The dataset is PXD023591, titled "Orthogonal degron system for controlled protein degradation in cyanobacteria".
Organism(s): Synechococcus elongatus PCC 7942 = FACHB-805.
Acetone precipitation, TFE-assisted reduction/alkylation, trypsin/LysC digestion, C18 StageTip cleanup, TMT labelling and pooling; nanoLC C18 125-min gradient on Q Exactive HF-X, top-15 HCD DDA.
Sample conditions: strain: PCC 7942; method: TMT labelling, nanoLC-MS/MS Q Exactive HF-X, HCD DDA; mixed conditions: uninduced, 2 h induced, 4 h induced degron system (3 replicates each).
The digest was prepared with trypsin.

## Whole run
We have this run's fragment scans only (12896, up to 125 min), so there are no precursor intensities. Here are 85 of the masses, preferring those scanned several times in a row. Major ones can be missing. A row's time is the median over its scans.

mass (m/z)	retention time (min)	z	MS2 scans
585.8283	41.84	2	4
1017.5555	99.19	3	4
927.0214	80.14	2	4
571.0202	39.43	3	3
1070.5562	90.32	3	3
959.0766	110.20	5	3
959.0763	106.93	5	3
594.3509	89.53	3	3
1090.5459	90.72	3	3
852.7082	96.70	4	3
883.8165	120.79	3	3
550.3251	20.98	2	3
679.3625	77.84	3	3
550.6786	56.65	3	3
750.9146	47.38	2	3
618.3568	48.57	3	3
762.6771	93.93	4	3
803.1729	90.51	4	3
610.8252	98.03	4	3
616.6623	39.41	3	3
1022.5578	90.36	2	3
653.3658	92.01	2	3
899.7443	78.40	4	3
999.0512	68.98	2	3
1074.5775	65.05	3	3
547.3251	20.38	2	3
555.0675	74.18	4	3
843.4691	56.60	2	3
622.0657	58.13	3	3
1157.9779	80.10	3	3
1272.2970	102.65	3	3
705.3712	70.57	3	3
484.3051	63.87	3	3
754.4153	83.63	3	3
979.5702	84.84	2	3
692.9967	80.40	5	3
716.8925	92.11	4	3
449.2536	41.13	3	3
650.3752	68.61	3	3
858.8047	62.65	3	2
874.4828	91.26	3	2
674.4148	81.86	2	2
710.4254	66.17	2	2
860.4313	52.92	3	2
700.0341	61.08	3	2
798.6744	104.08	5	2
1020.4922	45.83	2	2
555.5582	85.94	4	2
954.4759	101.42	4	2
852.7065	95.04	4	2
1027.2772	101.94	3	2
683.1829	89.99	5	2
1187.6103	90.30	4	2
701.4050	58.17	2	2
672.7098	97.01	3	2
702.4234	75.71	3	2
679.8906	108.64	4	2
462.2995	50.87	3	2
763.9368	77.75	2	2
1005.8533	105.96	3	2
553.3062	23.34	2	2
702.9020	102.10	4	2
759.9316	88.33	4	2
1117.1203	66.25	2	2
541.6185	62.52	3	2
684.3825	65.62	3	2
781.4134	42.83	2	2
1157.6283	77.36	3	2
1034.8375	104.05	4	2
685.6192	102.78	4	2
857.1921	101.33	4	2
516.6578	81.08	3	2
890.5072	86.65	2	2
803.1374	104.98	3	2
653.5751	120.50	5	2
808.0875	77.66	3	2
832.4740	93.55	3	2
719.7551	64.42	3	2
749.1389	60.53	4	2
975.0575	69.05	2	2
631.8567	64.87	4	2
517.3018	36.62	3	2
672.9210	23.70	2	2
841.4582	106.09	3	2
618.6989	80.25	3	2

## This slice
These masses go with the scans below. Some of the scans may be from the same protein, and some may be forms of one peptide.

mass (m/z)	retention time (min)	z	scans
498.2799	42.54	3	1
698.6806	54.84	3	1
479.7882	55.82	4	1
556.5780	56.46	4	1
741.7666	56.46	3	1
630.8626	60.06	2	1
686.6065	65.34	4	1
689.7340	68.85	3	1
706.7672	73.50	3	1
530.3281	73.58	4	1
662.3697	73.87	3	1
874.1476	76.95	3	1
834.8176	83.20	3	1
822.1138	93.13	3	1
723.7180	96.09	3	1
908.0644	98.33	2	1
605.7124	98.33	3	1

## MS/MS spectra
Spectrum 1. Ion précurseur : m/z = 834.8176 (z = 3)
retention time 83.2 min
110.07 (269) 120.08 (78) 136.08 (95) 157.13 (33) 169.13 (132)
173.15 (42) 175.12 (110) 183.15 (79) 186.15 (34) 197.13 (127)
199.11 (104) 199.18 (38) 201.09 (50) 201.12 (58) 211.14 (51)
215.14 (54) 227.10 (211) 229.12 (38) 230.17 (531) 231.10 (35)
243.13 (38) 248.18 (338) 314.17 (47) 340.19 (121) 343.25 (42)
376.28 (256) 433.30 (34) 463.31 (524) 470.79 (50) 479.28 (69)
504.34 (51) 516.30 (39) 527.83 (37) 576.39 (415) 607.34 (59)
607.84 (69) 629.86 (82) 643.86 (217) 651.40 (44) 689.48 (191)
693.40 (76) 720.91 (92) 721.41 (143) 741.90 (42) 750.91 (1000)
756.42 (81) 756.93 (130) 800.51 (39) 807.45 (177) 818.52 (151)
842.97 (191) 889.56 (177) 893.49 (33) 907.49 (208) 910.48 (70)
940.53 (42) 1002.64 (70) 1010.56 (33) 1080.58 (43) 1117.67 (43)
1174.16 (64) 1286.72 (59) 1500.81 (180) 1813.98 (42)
Proposed peptides:
1. [+229.1629]-SLLREEVTEVDIAEIISK[+229.1629] - 0.95
Protein: Chaperone protein ClpB 1 (clpB1, P53533)
Interpreted peaks: 376.28 y1; 463.31 y2; 576.39 y3; 689.48 y4; 818.52 y5; 889.56 y6; 1002.64 y7; 1117.67 y8; 479.28 b6^2; 1286.72 b9; 643.86 b9^2; 693.40 b10^2; 1500.81 b11; 750.91 b11^2; 807.45 b12^2; 842.97 b13^2; 1813.98 b14; 907.49 b14^2; 800.51 y5-18; 893.49 y14-18^2; 940.53 b6-17; 741.90 b11-18^2; 201.09 int. AE; 201.12 int. VT; 215.14 int. EI-28; 229.12 int. EV; 231.10 int. TE; 243.13 int. EI; 314.17 int. IAE; 230.17 intact tag

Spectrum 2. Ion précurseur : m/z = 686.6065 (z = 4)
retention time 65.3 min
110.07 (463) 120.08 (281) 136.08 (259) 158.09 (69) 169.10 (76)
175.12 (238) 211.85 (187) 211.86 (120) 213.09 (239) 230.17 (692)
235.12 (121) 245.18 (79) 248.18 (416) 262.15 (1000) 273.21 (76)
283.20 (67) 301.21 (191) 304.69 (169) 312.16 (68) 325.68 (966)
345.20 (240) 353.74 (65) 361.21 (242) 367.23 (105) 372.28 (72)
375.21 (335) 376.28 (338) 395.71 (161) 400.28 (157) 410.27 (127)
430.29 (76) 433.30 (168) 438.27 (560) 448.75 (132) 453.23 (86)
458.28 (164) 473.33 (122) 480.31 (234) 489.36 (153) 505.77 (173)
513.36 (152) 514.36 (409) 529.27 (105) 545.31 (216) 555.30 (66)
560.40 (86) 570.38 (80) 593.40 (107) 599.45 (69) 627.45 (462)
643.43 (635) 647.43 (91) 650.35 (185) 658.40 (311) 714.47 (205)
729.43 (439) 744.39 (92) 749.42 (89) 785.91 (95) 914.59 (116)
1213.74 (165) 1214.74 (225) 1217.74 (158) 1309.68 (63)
Proposed peptides:
1. [+229.1629]-AHPDVFNVM[+15.9949]LQILDDGRVTDSR - 0.99
Protein: Chaperone protein ClpB 1 (clpB1, P53533)
Interpreted peaks: 175.12 y1; 262.15 y2; 395.71 y7^2; 453.23 y8^2; 744.39 y13^2; 301.21 b1; 438.27 b2; 650.35 b4; 325.68 b4^2; 749.42 b5; 375.21 b5^2; 448.75 b6^2; 505.77 b7^2; 555.30 b8^2; 158.09 y1-17; 273.21 a1; 410.27 a2; 312.16 int. PDV; 110.07 H immonium; 120.08 F immonium; 230.17 intact tag
Looks chimeric with: [+229.1629]-DLSLAPLGK[+229.1629], charge 2, m/z 686.43; its peaks: 376.28 y1; 433.30 y2; 458.28 b2; 545.31 b3; 643.43 y4; 658.40 b4; 714.47 y5; 729.43 b5; 914.59 y7

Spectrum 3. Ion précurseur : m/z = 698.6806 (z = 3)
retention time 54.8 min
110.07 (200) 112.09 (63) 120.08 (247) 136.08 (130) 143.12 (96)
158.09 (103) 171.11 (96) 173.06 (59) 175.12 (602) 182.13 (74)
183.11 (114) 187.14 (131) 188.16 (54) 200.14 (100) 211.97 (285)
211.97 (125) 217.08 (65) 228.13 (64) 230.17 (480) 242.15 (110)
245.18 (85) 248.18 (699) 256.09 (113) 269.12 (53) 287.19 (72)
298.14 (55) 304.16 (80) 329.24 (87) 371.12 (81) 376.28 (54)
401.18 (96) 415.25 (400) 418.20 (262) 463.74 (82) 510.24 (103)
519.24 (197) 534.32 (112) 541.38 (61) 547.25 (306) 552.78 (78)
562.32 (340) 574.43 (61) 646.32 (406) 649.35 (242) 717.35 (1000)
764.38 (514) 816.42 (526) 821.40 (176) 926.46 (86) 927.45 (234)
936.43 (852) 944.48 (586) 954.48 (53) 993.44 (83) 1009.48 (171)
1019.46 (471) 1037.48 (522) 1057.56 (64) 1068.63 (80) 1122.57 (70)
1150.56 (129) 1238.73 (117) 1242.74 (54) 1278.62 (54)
Proposed peptides:
1. [+229.1629]-GQFSDGDTIQVAVENER - 0.99
Protein: Chaperone protein ClpB 1 (clpB1, P53533)
Interpreted peaks: 175.12 y1; 304.16 y2; 418.20 y3; 547.25 y4; 646.32 y5; 717.35 y6; 816.42 y7; 944.48 y8; 1057.56 y9; 287.19 b1; 415.25 b2; 562.32 b3; 649.35 b4; 764.38 b5; 821.40 b6; 936.43 b7; 1037.48 b8; 1150.56 b9; 1278.62 b10; 158.09 y1-17; 401.18 y3-17; 926.46 y8-18; 927.45 y8-17; 463.74 y8-18^2; 1019.46 b8-18; 534.32 a3; 1009.48 a8; 1122.57 a9; 143.12 int. VA-28; 171.11 int. VA; 173.06 int. DG; 200.14 int. QV-28; 217.08 int. DT; 228.13 int. QV; 242.15 int. IQ; 112.09 R-17 immonium; 120.08 F immonium; 230.17 intact tag

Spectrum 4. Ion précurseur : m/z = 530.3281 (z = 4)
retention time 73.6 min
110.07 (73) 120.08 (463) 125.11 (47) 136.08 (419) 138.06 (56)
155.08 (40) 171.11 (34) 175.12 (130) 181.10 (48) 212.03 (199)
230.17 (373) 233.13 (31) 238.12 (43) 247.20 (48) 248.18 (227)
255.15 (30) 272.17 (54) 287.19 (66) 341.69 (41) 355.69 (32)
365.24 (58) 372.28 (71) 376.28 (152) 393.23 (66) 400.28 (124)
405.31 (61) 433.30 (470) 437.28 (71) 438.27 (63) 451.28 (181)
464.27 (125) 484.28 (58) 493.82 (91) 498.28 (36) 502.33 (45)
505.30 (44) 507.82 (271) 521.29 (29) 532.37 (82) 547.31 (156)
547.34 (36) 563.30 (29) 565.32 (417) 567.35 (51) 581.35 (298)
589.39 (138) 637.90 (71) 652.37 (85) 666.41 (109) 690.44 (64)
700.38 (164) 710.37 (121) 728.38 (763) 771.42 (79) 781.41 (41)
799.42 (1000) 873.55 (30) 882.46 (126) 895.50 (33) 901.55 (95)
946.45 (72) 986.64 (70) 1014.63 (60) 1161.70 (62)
Proposed peptides:
1. [+229.1629]-RPIASFIFLGPTGVGK[+229.1629] - 0.99
Protein: Chaperone protein ClpB 1 (clpB1, P53533)
Interpreted peaks: 376.28 y1; 433.30 y2; 532.37 y3; 589.39 y4; 690.44 y5; 901.55 b6; 451.28 b6^2; 1014.63 b7; 507.82 b7^2; 1161.70 b8; 581.35 b8^2; 637.90 b9^2; 666.41 b10^2; 873.55 a6; 986.64 a7; 120.08 F immonium; 230.17 intact tag

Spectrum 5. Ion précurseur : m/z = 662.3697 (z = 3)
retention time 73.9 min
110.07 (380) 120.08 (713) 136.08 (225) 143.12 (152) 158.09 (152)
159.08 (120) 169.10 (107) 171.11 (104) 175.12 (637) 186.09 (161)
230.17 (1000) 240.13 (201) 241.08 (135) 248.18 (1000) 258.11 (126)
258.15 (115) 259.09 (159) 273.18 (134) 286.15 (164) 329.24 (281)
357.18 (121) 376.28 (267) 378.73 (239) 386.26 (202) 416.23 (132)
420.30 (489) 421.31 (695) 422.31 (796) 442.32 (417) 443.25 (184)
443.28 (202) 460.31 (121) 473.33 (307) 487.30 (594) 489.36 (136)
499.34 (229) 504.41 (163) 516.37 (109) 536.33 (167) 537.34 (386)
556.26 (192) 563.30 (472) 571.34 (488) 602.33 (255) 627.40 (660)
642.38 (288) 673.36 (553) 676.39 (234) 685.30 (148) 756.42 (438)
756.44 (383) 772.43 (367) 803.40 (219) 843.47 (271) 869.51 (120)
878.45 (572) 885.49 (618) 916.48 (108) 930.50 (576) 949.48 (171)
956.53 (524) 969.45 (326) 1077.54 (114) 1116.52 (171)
Proposed peptides:
1. [+229.1629]-VIGQEEAVSAVADAIQR - 0.99
Protein: Chaperone protein ClpB 1 (clpB1, P53533)
Interpreted peaks: 175.12 y1; 487.30 y4; 602.33 y5; 673.36 y6; 772.43 y7; 843.47 y8; 930.50 y9; 329.24 b1; 442.32 b2; 499.34 b3; 627.40 b4; 756.44 b5; 885.49 b6; 956.53 b7; 158.09 y1-17; 286.15 y2-17; 240.13 int. AVS-18; 258.11 int. ADA; 258.15 int. AVS; 357.18 int. AVAD; 230.17 intact tag

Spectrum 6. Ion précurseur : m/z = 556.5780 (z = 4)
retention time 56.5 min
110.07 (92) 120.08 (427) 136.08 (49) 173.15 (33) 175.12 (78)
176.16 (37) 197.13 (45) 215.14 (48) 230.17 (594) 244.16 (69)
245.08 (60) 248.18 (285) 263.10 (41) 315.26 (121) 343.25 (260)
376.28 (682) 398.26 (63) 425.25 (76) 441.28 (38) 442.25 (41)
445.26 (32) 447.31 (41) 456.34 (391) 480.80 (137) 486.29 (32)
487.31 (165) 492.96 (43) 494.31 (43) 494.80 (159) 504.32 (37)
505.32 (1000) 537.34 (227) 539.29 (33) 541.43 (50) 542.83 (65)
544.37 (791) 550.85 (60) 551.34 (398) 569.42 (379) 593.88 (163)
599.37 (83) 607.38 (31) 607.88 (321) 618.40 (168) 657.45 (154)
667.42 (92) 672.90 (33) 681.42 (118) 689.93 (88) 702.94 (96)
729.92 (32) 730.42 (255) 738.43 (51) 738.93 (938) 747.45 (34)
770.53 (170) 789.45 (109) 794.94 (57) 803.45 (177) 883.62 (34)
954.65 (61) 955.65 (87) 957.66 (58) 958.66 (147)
Proposed peptides:
1. [+229.1629]-RRPYSVILFDEIEK[+229.1629] - 0.99
Protein: Chaperone protein ClpB 1 (clpB1, P53533)
Interpreted peaks: 376.28 y1; 505.32 y2; 618.40 y3; 747.45 y4; 445.26 b5^2; 494.80 b6^2; 551.34 b7^2; 607.88 b8^2; 681.42 b9^2; 738.93 b10^2; 492.96 b10^3; 803.45 b11^2; 487.31 y2-18; 244.16 y2-18^2; 730.42 y4-17; 486.29 b6-17^2; 542.83 b7-17^2; 599.37 b8-17^2; 672.90 b9-17^2; 729.92 b10-18^2; 794.94 b11-17^2; 245.08 int. DE; 263.10 int. FD; 120.08 F immonium; 136.08 Y immonium; 230.17 intact tag

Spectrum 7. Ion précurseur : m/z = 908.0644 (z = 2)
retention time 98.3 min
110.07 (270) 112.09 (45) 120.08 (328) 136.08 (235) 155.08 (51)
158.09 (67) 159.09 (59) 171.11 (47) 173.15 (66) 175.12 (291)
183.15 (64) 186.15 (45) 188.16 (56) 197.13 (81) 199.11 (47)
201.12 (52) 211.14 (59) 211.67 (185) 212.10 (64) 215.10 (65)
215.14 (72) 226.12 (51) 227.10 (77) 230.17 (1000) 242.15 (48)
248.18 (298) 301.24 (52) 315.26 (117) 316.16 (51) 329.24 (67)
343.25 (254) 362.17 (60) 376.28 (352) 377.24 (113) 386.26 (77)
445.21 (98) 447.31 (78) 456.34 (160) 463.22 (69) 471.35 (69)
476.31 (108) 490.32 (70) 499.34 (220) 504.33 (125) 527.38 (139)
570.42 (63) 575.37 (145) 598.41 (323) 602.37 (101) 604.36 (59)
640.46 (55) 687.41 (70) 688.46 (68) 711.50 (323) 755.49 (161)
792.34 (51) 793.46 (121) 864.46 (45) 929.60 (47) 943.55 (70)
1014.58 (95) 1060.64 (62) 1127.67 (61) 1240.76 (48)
Proposed peptides:
1. [+229.1629]-LIALDMGALIAGAK[+229.1629] - 0.99
Protein: Chaperone protein ClpB 1 (clpB1, P53533)
Interpreted peaks: 376.28 y1; 447.31 y2; 504.33 y3; 575.37 y4; 688.46 y5; 929.60 y8; 1060.64 y9; 343.25 b1; 456.34 b2; 527.38 b3; 640.46 b4; 755.49 b5; 943.55 b7; 1014.58 b8; 1127.67 b9; 1240.76 b10; 315.26 a1; 242.15 int. GAL; 230.17 intact tag

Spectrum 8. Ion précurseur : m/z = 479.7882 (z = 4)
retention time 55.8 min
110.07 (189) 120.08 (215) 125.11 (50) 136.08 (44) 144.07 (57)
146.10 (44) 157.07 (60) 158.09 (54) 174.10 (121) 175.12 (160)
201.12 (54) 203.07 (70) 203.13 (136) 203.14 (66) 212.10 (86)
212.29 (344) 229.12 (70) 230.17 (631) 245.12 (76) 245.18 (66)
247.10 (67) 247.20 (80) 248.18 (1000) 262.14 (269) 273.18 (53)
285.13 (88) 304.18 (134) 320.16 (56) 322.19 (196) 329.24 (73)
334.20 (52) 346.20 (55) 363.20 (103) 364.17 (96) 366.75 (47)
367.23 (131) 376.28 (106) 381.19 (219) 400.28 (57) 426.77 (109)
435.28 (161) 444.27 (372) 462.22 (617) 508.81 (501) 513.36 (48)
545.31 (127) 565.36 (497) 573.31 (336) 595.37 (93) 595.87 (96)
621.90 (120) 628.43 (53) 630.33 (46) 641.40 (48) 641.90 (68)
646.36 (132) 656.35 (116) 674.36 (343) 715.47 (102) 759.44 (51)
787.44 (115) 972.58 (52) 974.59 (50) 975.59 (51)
Proposed peptides:
1. [+229.1629]-VDETIIFHSLRK[+229.1629] - 0.99
Protein: Chaperone protein ClpB 1 (clpB1, P53533)
Interpreted peaks: 376.28 y1; 366.75 y4^2; 435.28 y5^2; 508.81 y6^2; 565.36 y7^2; 621.90 y8^2; 329.24 b1; 444.27 b2; 573.31 b3; 674.36 b4; 787.44 b5; 628.43 y3-17; 715.47 y4-17; 426.77 y5-17^2; 656.35 b4-18; 545.31 a3; 646.36 a4; 759.44 a5; 110.07 H immonium; 120.08 F immonium; 230.17 intact tag

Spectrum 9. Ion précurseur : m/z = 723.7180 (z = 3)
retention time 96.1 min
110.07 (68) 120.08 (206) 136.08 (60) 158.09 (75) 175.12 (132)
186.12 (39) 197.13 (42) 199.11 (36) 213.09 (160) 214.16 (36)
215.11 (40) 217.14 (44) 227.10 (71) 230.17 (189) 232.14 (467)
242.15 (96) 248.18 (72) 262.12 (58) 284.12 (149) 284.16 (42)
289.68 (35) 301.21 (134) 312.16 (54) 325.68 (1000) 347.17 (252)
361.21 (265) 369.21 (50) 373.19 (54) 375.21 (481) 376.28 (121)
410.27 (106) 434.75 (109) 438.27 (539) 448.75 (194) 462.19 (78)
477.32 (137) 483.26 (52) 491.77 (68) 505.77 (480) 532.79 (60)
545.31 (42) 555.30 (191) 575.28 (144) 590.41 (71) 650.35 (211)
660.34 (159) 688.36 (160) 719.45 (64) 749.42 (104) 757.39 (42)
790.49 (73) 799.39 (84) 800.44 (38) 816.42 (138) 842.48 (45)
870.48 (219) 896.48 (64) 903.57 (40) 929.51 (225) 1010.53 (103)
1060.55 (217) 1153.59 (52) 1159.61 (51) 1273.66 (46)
Relative to scan 2, this peptide measures about 574.26 Da lighter. Shared peaks include scan 2's b4, b4^2, b5, b5^2, b6^2, b7^2, b8^2 and y1.
Proposed peptides:
1. [+229.1629]-AHPDVFNVMLQILDDGR - 0.99
Protein: Chaperone protein ClpB 1 (clpB1, P53533)
Interpreted peaks: 175.12 y1; 232.14 y2; 347.17 y3; 462.19 y4; 575.28 y5; 688.36 y6; 816.42 y7; 929.51 y8; 1060.55 y9; 1159.61 y10; 1273.66 y11; 301.21 b1; 438.27 b2; 650.35 b4; 325.68 b4^2; 749.42 b5; 375.21 b5^2; 896.48 b6; 448.75 b6^2; 1010.53 b7; 505.77 b7^2; 555.30 b8^2; 158.09 y1-17; 215.11 y2-17; 799.39 y7-17; 410.27 a2; 213.09 int. PD; 214.16 int. LQ-28; 242.15 int. LQ; 262.12 int. FN; 312.16 int. PDV; 373.19 int. MLQ; 110.07 H immonium; 120.08 F immonium; 230.17 intact tag

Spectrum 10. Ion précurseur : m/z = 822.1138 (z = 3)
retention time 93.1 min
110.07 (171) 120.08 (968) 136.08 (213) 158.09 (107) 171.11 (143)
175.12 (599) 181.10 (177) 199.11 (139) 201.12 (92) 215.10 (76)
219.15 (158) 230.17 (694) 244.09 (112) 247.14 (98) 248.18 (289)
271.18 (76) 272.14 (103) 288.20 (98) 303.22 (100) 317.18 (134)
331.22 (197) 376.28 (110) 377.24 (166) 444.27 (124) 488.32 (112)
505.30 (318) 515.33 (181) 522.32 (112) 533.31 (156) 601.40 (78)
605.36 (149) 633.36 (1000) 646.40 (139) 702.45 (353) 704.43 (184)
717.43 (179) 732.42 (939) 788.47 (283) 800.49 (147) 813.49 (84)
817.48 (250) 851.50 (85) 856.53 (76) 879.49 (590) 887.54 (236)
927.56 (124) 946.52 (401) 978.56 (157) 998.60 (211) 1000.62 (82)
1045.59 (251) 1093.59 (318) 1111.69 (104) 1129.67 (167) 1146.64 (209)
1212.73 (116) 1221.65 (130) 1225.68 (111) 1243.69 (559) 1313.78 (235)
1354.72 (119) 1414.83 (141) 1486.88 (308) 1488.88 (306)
Proposed peptides:
1. [+229.1629]-FQQVFVDQPTVEDTISILR - 0.99
Protein: Chaperone protein ClpB 1 (clpB1, P53533)
Interpreted peaks: 175.12 y1; 288.20 y2; 488.32 y4; 601.40 y5; 702.45 y6; 817.48 y7; 946.52 y8; 1045.59 y9; 1146.64 y10; 1243.69 y11; 377.24 b1; 505.30 b2; 633.36 b3; 732.42 b4; 879.49 b5; 978.56 b6; 1093.59 b7; 1221.65 b8; 158.09 y1-17; 271.18 y2-17; 1225.68 y11-18; 1354.72 y12-17; 605.36 a3; 704.43 a4; 851.50 a5; 171.11 int. PT-28; 181.10 int. PT-18; 199.11 int. PT; 201.12 int. TV; 215.10 int. VD; 219.15 int. VF-28; 244.09 int. DQ; 247.14 int. VF; 120.08 F immonium; 230.17 intact tag
Looks chimeric with: [+229.1629]-TTTLAAVIELINR, charge 2, m/z 822.50; its peaks: 515.33 y4; 533.31 b3; 646.40 b4; 717.43 b5; 788.47 b6; 856.53 y7; 887.54 b7; 927.56 y8; 998.60 y9; 1000.62 b8; 1111.69 y10; 1129.67 b9; 1212.73 y11; 1313.78 y12

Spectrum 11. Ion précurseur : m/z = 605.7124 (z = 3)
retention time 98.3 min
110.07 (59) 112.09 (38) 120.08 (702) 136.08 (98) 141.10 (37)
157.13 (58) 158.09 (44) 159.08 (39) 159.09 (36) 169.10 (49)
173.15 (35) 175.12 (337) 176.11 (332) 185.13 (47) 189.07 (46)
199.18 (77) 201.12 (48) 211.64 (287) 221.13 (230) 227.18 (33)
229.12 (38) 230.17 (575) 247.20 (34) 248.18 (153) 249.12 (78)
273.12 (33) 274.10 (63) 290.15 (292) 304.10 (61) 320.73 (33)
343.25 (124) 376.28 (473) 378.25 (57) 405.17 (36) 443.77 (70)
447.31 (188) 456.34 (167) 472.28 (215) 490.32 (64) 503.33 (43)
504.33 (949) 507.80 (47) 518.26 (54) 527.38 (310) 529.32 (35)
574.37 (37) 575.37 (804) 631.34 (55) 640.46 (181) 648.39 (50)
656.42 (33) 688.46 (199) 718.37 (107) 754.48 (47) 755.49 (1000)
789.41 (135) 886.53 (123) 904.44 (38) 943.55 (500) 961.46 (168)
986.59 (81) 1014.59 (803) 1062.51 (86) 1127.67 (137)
Same neutral mass as scan 7, in a different charge state and at about the same time. The peaks in common include scan 7's b7, b8, b9, y1, y2, y3, y4 and y5.
Proposed peptides:
1. [+229.1629]-LIALDMGALIAGAK[+229.1629] - 0.99
Protein: Chaperone protein ClpB 1 (clpB1, P53533)
Interpreted peaks: 376.28 y1; 447.31 y2; 504.33 y3; 575.37 y4; 688.46 y5; 343.25 b1; 456.34 b2; 527.38 b3; 640.46 b4; 755.49 b5; 886.53 b6; 943.55 b7; 1014.59 b8; 1127.67 b9; 986.59 a8; 157.13 int. IA-28; 185.13 int. IA; 189.07 int. MG; 199.18 int. LI-28; 201.12 int. LD-28; 227.18 int. LI; 229.12 int. LD; 304.10 int. DMG; 230.17 intact tag

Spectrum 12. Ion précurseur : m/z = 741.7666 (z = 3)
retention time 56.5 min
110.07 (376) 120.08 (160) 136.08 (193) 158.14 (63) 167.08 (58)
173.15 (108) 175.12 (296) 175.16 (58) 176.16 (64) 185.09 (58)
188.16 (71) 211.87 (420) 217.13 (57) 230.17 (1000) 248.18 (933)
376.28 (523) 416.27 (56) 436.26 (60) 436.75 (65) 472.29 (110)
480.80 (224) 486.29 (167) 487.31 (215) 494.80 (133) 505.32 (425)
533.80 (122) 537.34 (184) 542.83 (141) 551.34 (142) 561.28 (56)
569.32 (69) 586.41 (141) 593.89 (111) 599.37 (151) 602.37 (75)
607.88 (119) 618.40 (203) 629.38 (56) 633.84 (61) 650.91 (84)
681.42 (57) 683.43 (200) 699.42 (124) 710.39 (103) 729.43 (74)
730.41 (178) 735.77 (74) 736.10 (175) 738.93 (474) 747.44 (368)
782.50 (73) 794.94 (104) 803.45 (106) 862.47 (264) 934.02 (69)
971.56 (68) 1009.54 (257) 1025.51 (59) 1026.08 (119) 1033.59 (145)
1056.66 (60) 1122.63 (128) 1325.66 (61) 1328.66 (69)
Same neutral mass as scan 6, in a different charge state and at about the same time. Recurring here: that scan's b8^2, b9^2, b10^2, b11^2, y1, y2, y3 and y4.
Proposed peptides:
1. [+229.1629]-RRPYSVILFDEIEK[+229.1629] - 0.99
Protein: Chaperone protein ClpB 1 (clpB1, P53533)
Interpreted peaks: 376.28 y1; 505.32 y2; 618.40 y3; 747.44 y4; 862.47 y5; 1009.54 y6; 1122.63 y7; 494.80 b6^2; 551.34 b7^2; 607.88 b8^2; 681.42 b9^2; 738.93 b10^2; 803.45 b11^2; 487.31 y2-18; 729.43 y4-18; 730.41 y4-17; 436.26 b5-18^2; 436.75 b5-17^2; 971.56 b6-17; 486.29 b6-17^2; 542.83 b7-17^2; 599.37 b8-17^2; 794.94 b11-17^2; 735.77 p-18^3; 736.10 p-17^3; 120.08 F immonium; 136.08 Y immonium; 230.17 intact tag

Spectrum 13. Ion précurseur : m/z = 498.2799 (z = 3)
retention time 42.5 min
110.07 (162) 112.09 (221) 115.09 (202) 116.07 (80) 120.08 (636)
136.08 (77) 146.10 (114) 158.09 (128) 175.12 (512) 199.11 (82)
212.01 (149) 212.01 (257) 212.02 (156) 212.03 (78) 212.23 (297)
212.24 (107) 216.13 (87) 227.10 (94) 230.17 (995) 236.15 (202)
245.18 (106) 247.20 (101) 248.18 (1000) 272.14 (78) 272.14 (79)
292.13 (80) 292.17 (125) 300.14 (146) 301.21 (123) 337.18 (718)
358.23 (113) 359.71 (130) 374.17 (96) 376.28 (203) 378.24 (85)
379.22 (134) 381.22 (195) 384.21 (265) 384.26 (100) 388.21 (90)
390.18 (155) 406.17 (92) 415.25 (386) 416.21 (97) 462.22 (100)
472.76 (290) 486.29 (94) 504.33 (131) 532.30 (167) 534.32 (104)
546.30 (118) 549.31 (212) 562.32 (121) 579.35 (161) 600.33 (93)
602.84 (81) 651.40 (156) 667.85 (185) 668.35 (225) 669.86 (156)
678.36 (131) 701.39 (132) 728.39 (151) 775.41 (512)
Proposed peptides:
1. [+229.1629]-ANFRPEFLNR - 0.99
Protein: Chaperone protein ClpB 1 (clpB1, P53533)
Interpreted peaks: 175.12 y1; 549.31 y4; 678.36 y5; 775.41 y6; 388.21 y6^2; 301.21 b1; 415.25 b2; 562.32 b3; 359.71 b4^2; 472.76 b6^2; 546.30 b7^2; 602.84 b8^2; 158.09 y1-17; 272.14 y2-17; 701.39 b4-17; 534.32 a3; 374.17 int. PEF; 112.09 R-17 immonium; 120.08 F immonium; 230.17 intact tag

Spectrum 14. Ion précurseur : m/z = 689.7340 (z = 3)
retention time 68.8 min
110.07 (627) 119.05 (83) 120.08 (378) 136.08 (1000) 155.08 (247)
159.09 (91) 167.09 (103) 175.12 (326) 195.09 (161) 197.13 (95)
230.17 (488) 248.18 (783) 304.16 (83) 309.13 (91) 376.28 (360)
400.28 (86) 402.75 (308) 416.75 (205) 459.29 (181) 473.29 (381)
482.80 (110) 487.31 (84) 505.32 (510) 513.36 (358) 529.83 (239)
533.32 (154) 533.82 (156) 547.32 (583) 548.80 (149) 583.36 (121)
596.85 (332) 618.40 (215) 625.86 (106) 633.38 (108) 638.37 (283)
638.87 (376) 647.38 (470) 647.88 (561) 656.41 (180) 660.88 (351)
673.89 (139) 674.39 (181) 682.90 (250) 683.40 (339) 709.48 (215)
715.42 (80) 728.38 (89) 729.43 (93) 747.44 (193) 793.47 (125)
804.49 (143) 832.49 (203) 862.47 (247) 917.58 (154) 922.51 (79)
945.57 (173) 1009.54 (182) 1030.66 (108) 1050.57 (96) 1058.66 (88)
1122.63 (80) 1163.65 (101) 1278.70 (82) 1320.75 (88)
Against scan 12, the neutral mass is about 156.10 Da lighter. The peaks in common include scan 12's y1, y2, y3, y4, y5, y6 and y7. Moved by the same mass, divided by the ion's charge: scan 12's b6^2 to 416.75 (b5^2 here), b7^2 to 473.29 (b6^2 here), b8^2 to 529.83 (b7^2 here), b10^2 to 660.88 (b9^2 here).
Proposed peptides:
1. [+229.1629]-RPYSVILFDEIEK[+229.1629] - 0.99
Protein: Chaperone protein ClpB 1 (clpB1, P53533)
Interpreted peaks: 376.28 y1; 505.32 y2; 618.40 y3; 747.44 y4; 862.47 y5; 1009.54 y6; 1122.63 y7; 832.49 b5; 416.75 b5^2; 945.57 b6; 473.29 b6^2; 1058.66 b7; 529.83 b7^2; 1320.75 b9; 660.88 b9^2; 487.31 y2-18; 729.43 y4-18; 804.49 a5; 917.58 a6; 1030.66 a7; 120.08 F immonium; 136.08 Y immonium; 230.17 intact tag

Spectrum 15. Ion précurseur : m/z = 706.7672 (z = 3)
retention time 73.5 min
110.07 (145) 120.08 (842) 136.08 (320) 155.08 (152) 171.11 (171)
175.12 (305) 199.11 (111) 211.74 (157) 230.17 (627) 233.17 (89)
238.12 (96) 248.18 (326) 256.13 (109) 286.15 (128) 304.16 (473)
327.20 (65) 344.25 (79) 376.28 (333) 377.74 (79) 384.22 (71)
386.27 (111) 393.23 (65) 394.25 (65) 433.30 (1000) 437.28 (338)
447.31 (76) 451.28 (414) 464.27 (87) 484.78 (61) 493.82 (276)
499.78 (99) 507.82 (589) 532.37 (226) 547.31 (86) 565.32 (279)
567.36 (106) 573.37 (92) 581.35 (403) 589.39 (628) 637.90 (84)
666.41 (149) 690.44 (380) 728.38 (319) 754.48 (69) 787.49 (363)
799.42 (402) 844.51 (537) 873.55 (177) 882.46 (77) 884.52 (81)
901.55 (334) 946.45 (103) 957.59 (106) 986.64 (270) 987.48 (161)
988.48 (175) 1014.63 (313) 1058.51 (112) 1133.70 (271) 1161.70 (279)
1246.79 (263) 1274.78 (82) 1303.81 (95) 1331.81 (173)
The same neutral mass as scan 4, at another charge and at about the same time. Shared peaks include scan 4's b8^2, b9^2, b10^2, y1, y2, y3, y4 and y5.
Proposed peptides:
1. [+229.1629]-RPIASFIFLGPTGVGK[+229.1629] - 0.99
Protein: Chaperone protein ClpB 1 (clpB1, P53533)
Interpreted peaks: 376.28 y1; 433.30 y2; 532.37 y3; 589.39 y4; 690.44 y5; 787.49 y6; 394.25 y6^2; 844.51 y7; 957.59 y8; 386.27 b1; 754.48 b5; 377.74 b5^2; 901.55 b6; 451.28 b6^2; 1014.63 b7; 507.82 b7^2; 1161.70 b8; 581.35 b8^2; 1274.78 b9; 637.90 b9^2; 1331.81 b10; 666.41 b10^2; 884.52 b6-17; 873.55 a6; 986.64 a7; 1133.70 a8; 1246.79 a9; 1303.81 a10; 155.08 int. GP; 171.11 int. LG; 199.11 int. PT; 238.12 int. GPT-18; 256.13 int. GPT; 120.08 F immonium; 230.17 intact tag

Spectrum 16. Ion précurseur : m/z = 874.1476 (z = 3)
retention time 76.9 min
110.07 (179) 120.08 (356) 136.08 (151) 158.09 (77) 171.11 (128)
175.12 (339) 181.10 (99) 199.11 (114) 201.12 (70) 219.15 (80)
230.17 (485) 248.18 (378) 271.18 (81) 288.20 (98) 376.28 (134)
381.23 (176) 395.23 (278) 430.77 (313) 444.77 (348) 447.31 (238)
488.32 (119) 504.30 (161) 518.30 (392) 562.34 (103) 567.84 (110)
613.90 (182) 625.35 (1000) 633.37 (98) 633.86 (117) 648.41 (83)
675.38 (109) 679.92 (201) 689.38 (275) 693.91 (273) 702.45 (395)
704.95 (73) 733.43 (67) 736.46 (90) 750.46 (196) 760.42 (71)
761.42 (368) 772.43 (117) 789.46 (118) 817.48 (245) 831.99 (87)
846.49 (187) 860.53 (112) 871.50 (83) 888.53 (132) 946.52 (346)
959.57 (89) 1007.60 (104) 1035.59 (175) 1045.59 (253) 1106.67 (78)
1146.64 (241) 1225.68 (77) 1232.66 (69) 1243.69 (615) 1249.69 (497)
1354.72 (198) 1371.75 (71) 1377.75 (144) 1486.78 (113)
Relative to scan 10, the neutral mass is about 156.10 Da heavier. Shared peaks include that scan's y2, y4, y6, y7, y8, y9, y10 and y11. Moved by the same mass: that scan's b3 to 789.46 (b4 here), b4 to 888.53 (b5 here), b5 to 1035.59 (b6 here), b7 to 1249.69 (b8 here), b8 to 1377.75 (b9 here).
Proposed peptides:
1. [+229.1629]-RFQQVFVDQPTVEDTISILR - 0.99
Protein: Chaperone protein ClpB 1 (clpB1, P53533)
Interpreted peaks: 175.12 y1; 288.20 y2; 488.32 y4; 702.45 y6; 817.48 y7; 946.52 y8; 1045.59 y9; 1146.64 y10; 1243.69 y11; 1371.75 y12; 1486.78 y13; 789.46 b4; 395.23 b4^2; 888.53 b5; 444.77 b5^2; 1035.59 b6; 518.30 b6^2; 567.84 b7^2; 1249.69 b8; 625.35 b8^2; 1377.75 b9; 689.38 b9^2; 158.09 y1-17; 271.18 y2-17; 1225.68 y11-18; 1354.72 y12-17; 772.43 b4-17; 871.50 b5-17; 1232.66 b8-17; 860.53 a5; 1007.60 a6; 171.11 int. PT-28; 181.10 int. PT-18; 199.11 int. PT; 201.12 int. TV; 120.08 F immonium; 230.17 intact tag

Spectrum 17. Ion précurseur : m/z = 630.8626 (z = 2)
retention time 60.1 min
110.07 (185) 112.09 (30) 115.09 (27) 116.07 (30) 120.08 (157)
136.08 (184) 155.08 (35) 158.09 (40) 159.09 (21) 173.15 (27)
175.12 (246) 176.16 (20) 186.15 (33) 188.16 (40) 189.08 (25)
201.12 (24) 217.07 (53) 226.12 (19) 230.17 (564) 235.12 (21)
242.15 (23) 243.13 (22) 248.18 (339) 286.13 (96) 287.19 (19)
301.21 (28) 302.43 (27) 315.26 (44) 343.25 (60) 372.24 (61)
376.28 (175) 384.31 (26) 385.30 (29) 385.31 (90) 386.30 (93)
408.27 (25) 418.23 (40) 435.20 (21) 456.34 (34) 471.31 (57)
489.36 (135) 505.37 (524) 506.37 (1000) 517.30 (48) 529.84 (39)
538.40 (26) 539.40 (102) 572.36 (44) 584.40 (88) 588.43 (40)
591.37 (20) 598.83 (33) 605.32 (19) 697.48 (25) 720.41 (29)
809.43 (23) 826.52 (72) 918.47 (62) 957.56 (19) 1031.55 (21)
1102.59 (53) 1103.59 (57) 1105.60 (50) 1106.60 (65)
Proposed peptides:
1. [+229.1629]-ILQLEMER - 0.90
Protein: Chaperone protein ClpB 1 (clpB1, P53533)
Interpreted peaks: 175.12 y1; 435.20 y3; 918.47 y7; 343.25 b1; 456.34 b2; 584.40 b3; 697.48 b4; 826.52 b5; 957.56 b6; 158.09 y1-17; 315.26 a1; 112.09 R-17 immonium; 230.17 intact tag

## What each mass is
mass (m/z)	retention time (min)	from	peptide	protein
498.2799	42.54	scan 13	[+229.1629]-ANFRPEFLNR	clpB1
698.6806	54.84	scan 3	[+229.1629]-GQFSDGDTIQVAVENER	clpB1
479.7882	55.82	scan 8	[+229.1629]-VDETIIFHSLRK[+229.1629]	clpB1
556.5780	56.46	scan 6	[+229.1629]-RRPYSVILFDEIEK[+229.1629]	clpB1
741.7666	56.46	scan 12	[+229.1629]-RRPYSVILFDEIEK[+229.1629]	clpB1
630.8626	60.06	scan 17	[+229.1629]-ILQLEMER	clpB1
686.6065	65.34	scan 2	[+229.1629]-AHPDVFNVM[+15.9949]LQILDDGRVTDSR	clpB1
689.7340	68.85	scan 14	[+229.1629]-RPYSVILFDEIEK[+229.1629]	clpB1
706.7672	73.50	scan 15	[+229.1629]-RPIASFIFLGPTGVGK[+229.1629]	clpB1
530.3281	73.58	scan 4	[+229.1629]-RPIASFIFLGPTGVGK[+229.1629]	clpB1
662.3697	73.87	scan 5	[+229.1629]-VIGQEEAVSAVADAIQR	clpB1
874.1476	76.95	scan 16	[+229.1629]-RFQQVFVDQPTVEDTISILR	clpB1
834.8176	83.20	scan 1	[+229.1629]-SLLREEVTEVDIAEIISK[+229.1629]	clpB1
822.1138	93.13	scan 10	[+229.1629]-FQQVFVDQPTVEDTISILR	clpB1
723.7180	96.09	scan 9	[+229.1629]-AHPDVFNVMLQILDDGR	clpB1
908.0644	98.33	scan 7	[+229.1629]-LIALDMGALIAGAK[+229.1629]	clpB1
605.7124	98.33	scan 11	[+229.1629]-LIALDMGALIAGAK[+229.1629]	clpB1

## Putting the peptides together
- Scans 1, 2, 3, 4, 5, 6, 7, 8, 9, 10, 11, 12, 13, 14, 15, 16 and 17: 14 peptides of Chaperone protein ClpB 1 (clpB1, P53533). These scans cover residues 239-252, 334-353, 421-428, 531-548, 576-592, 602-617, 674-709, 754-775 and 843-859 of its 874 residues.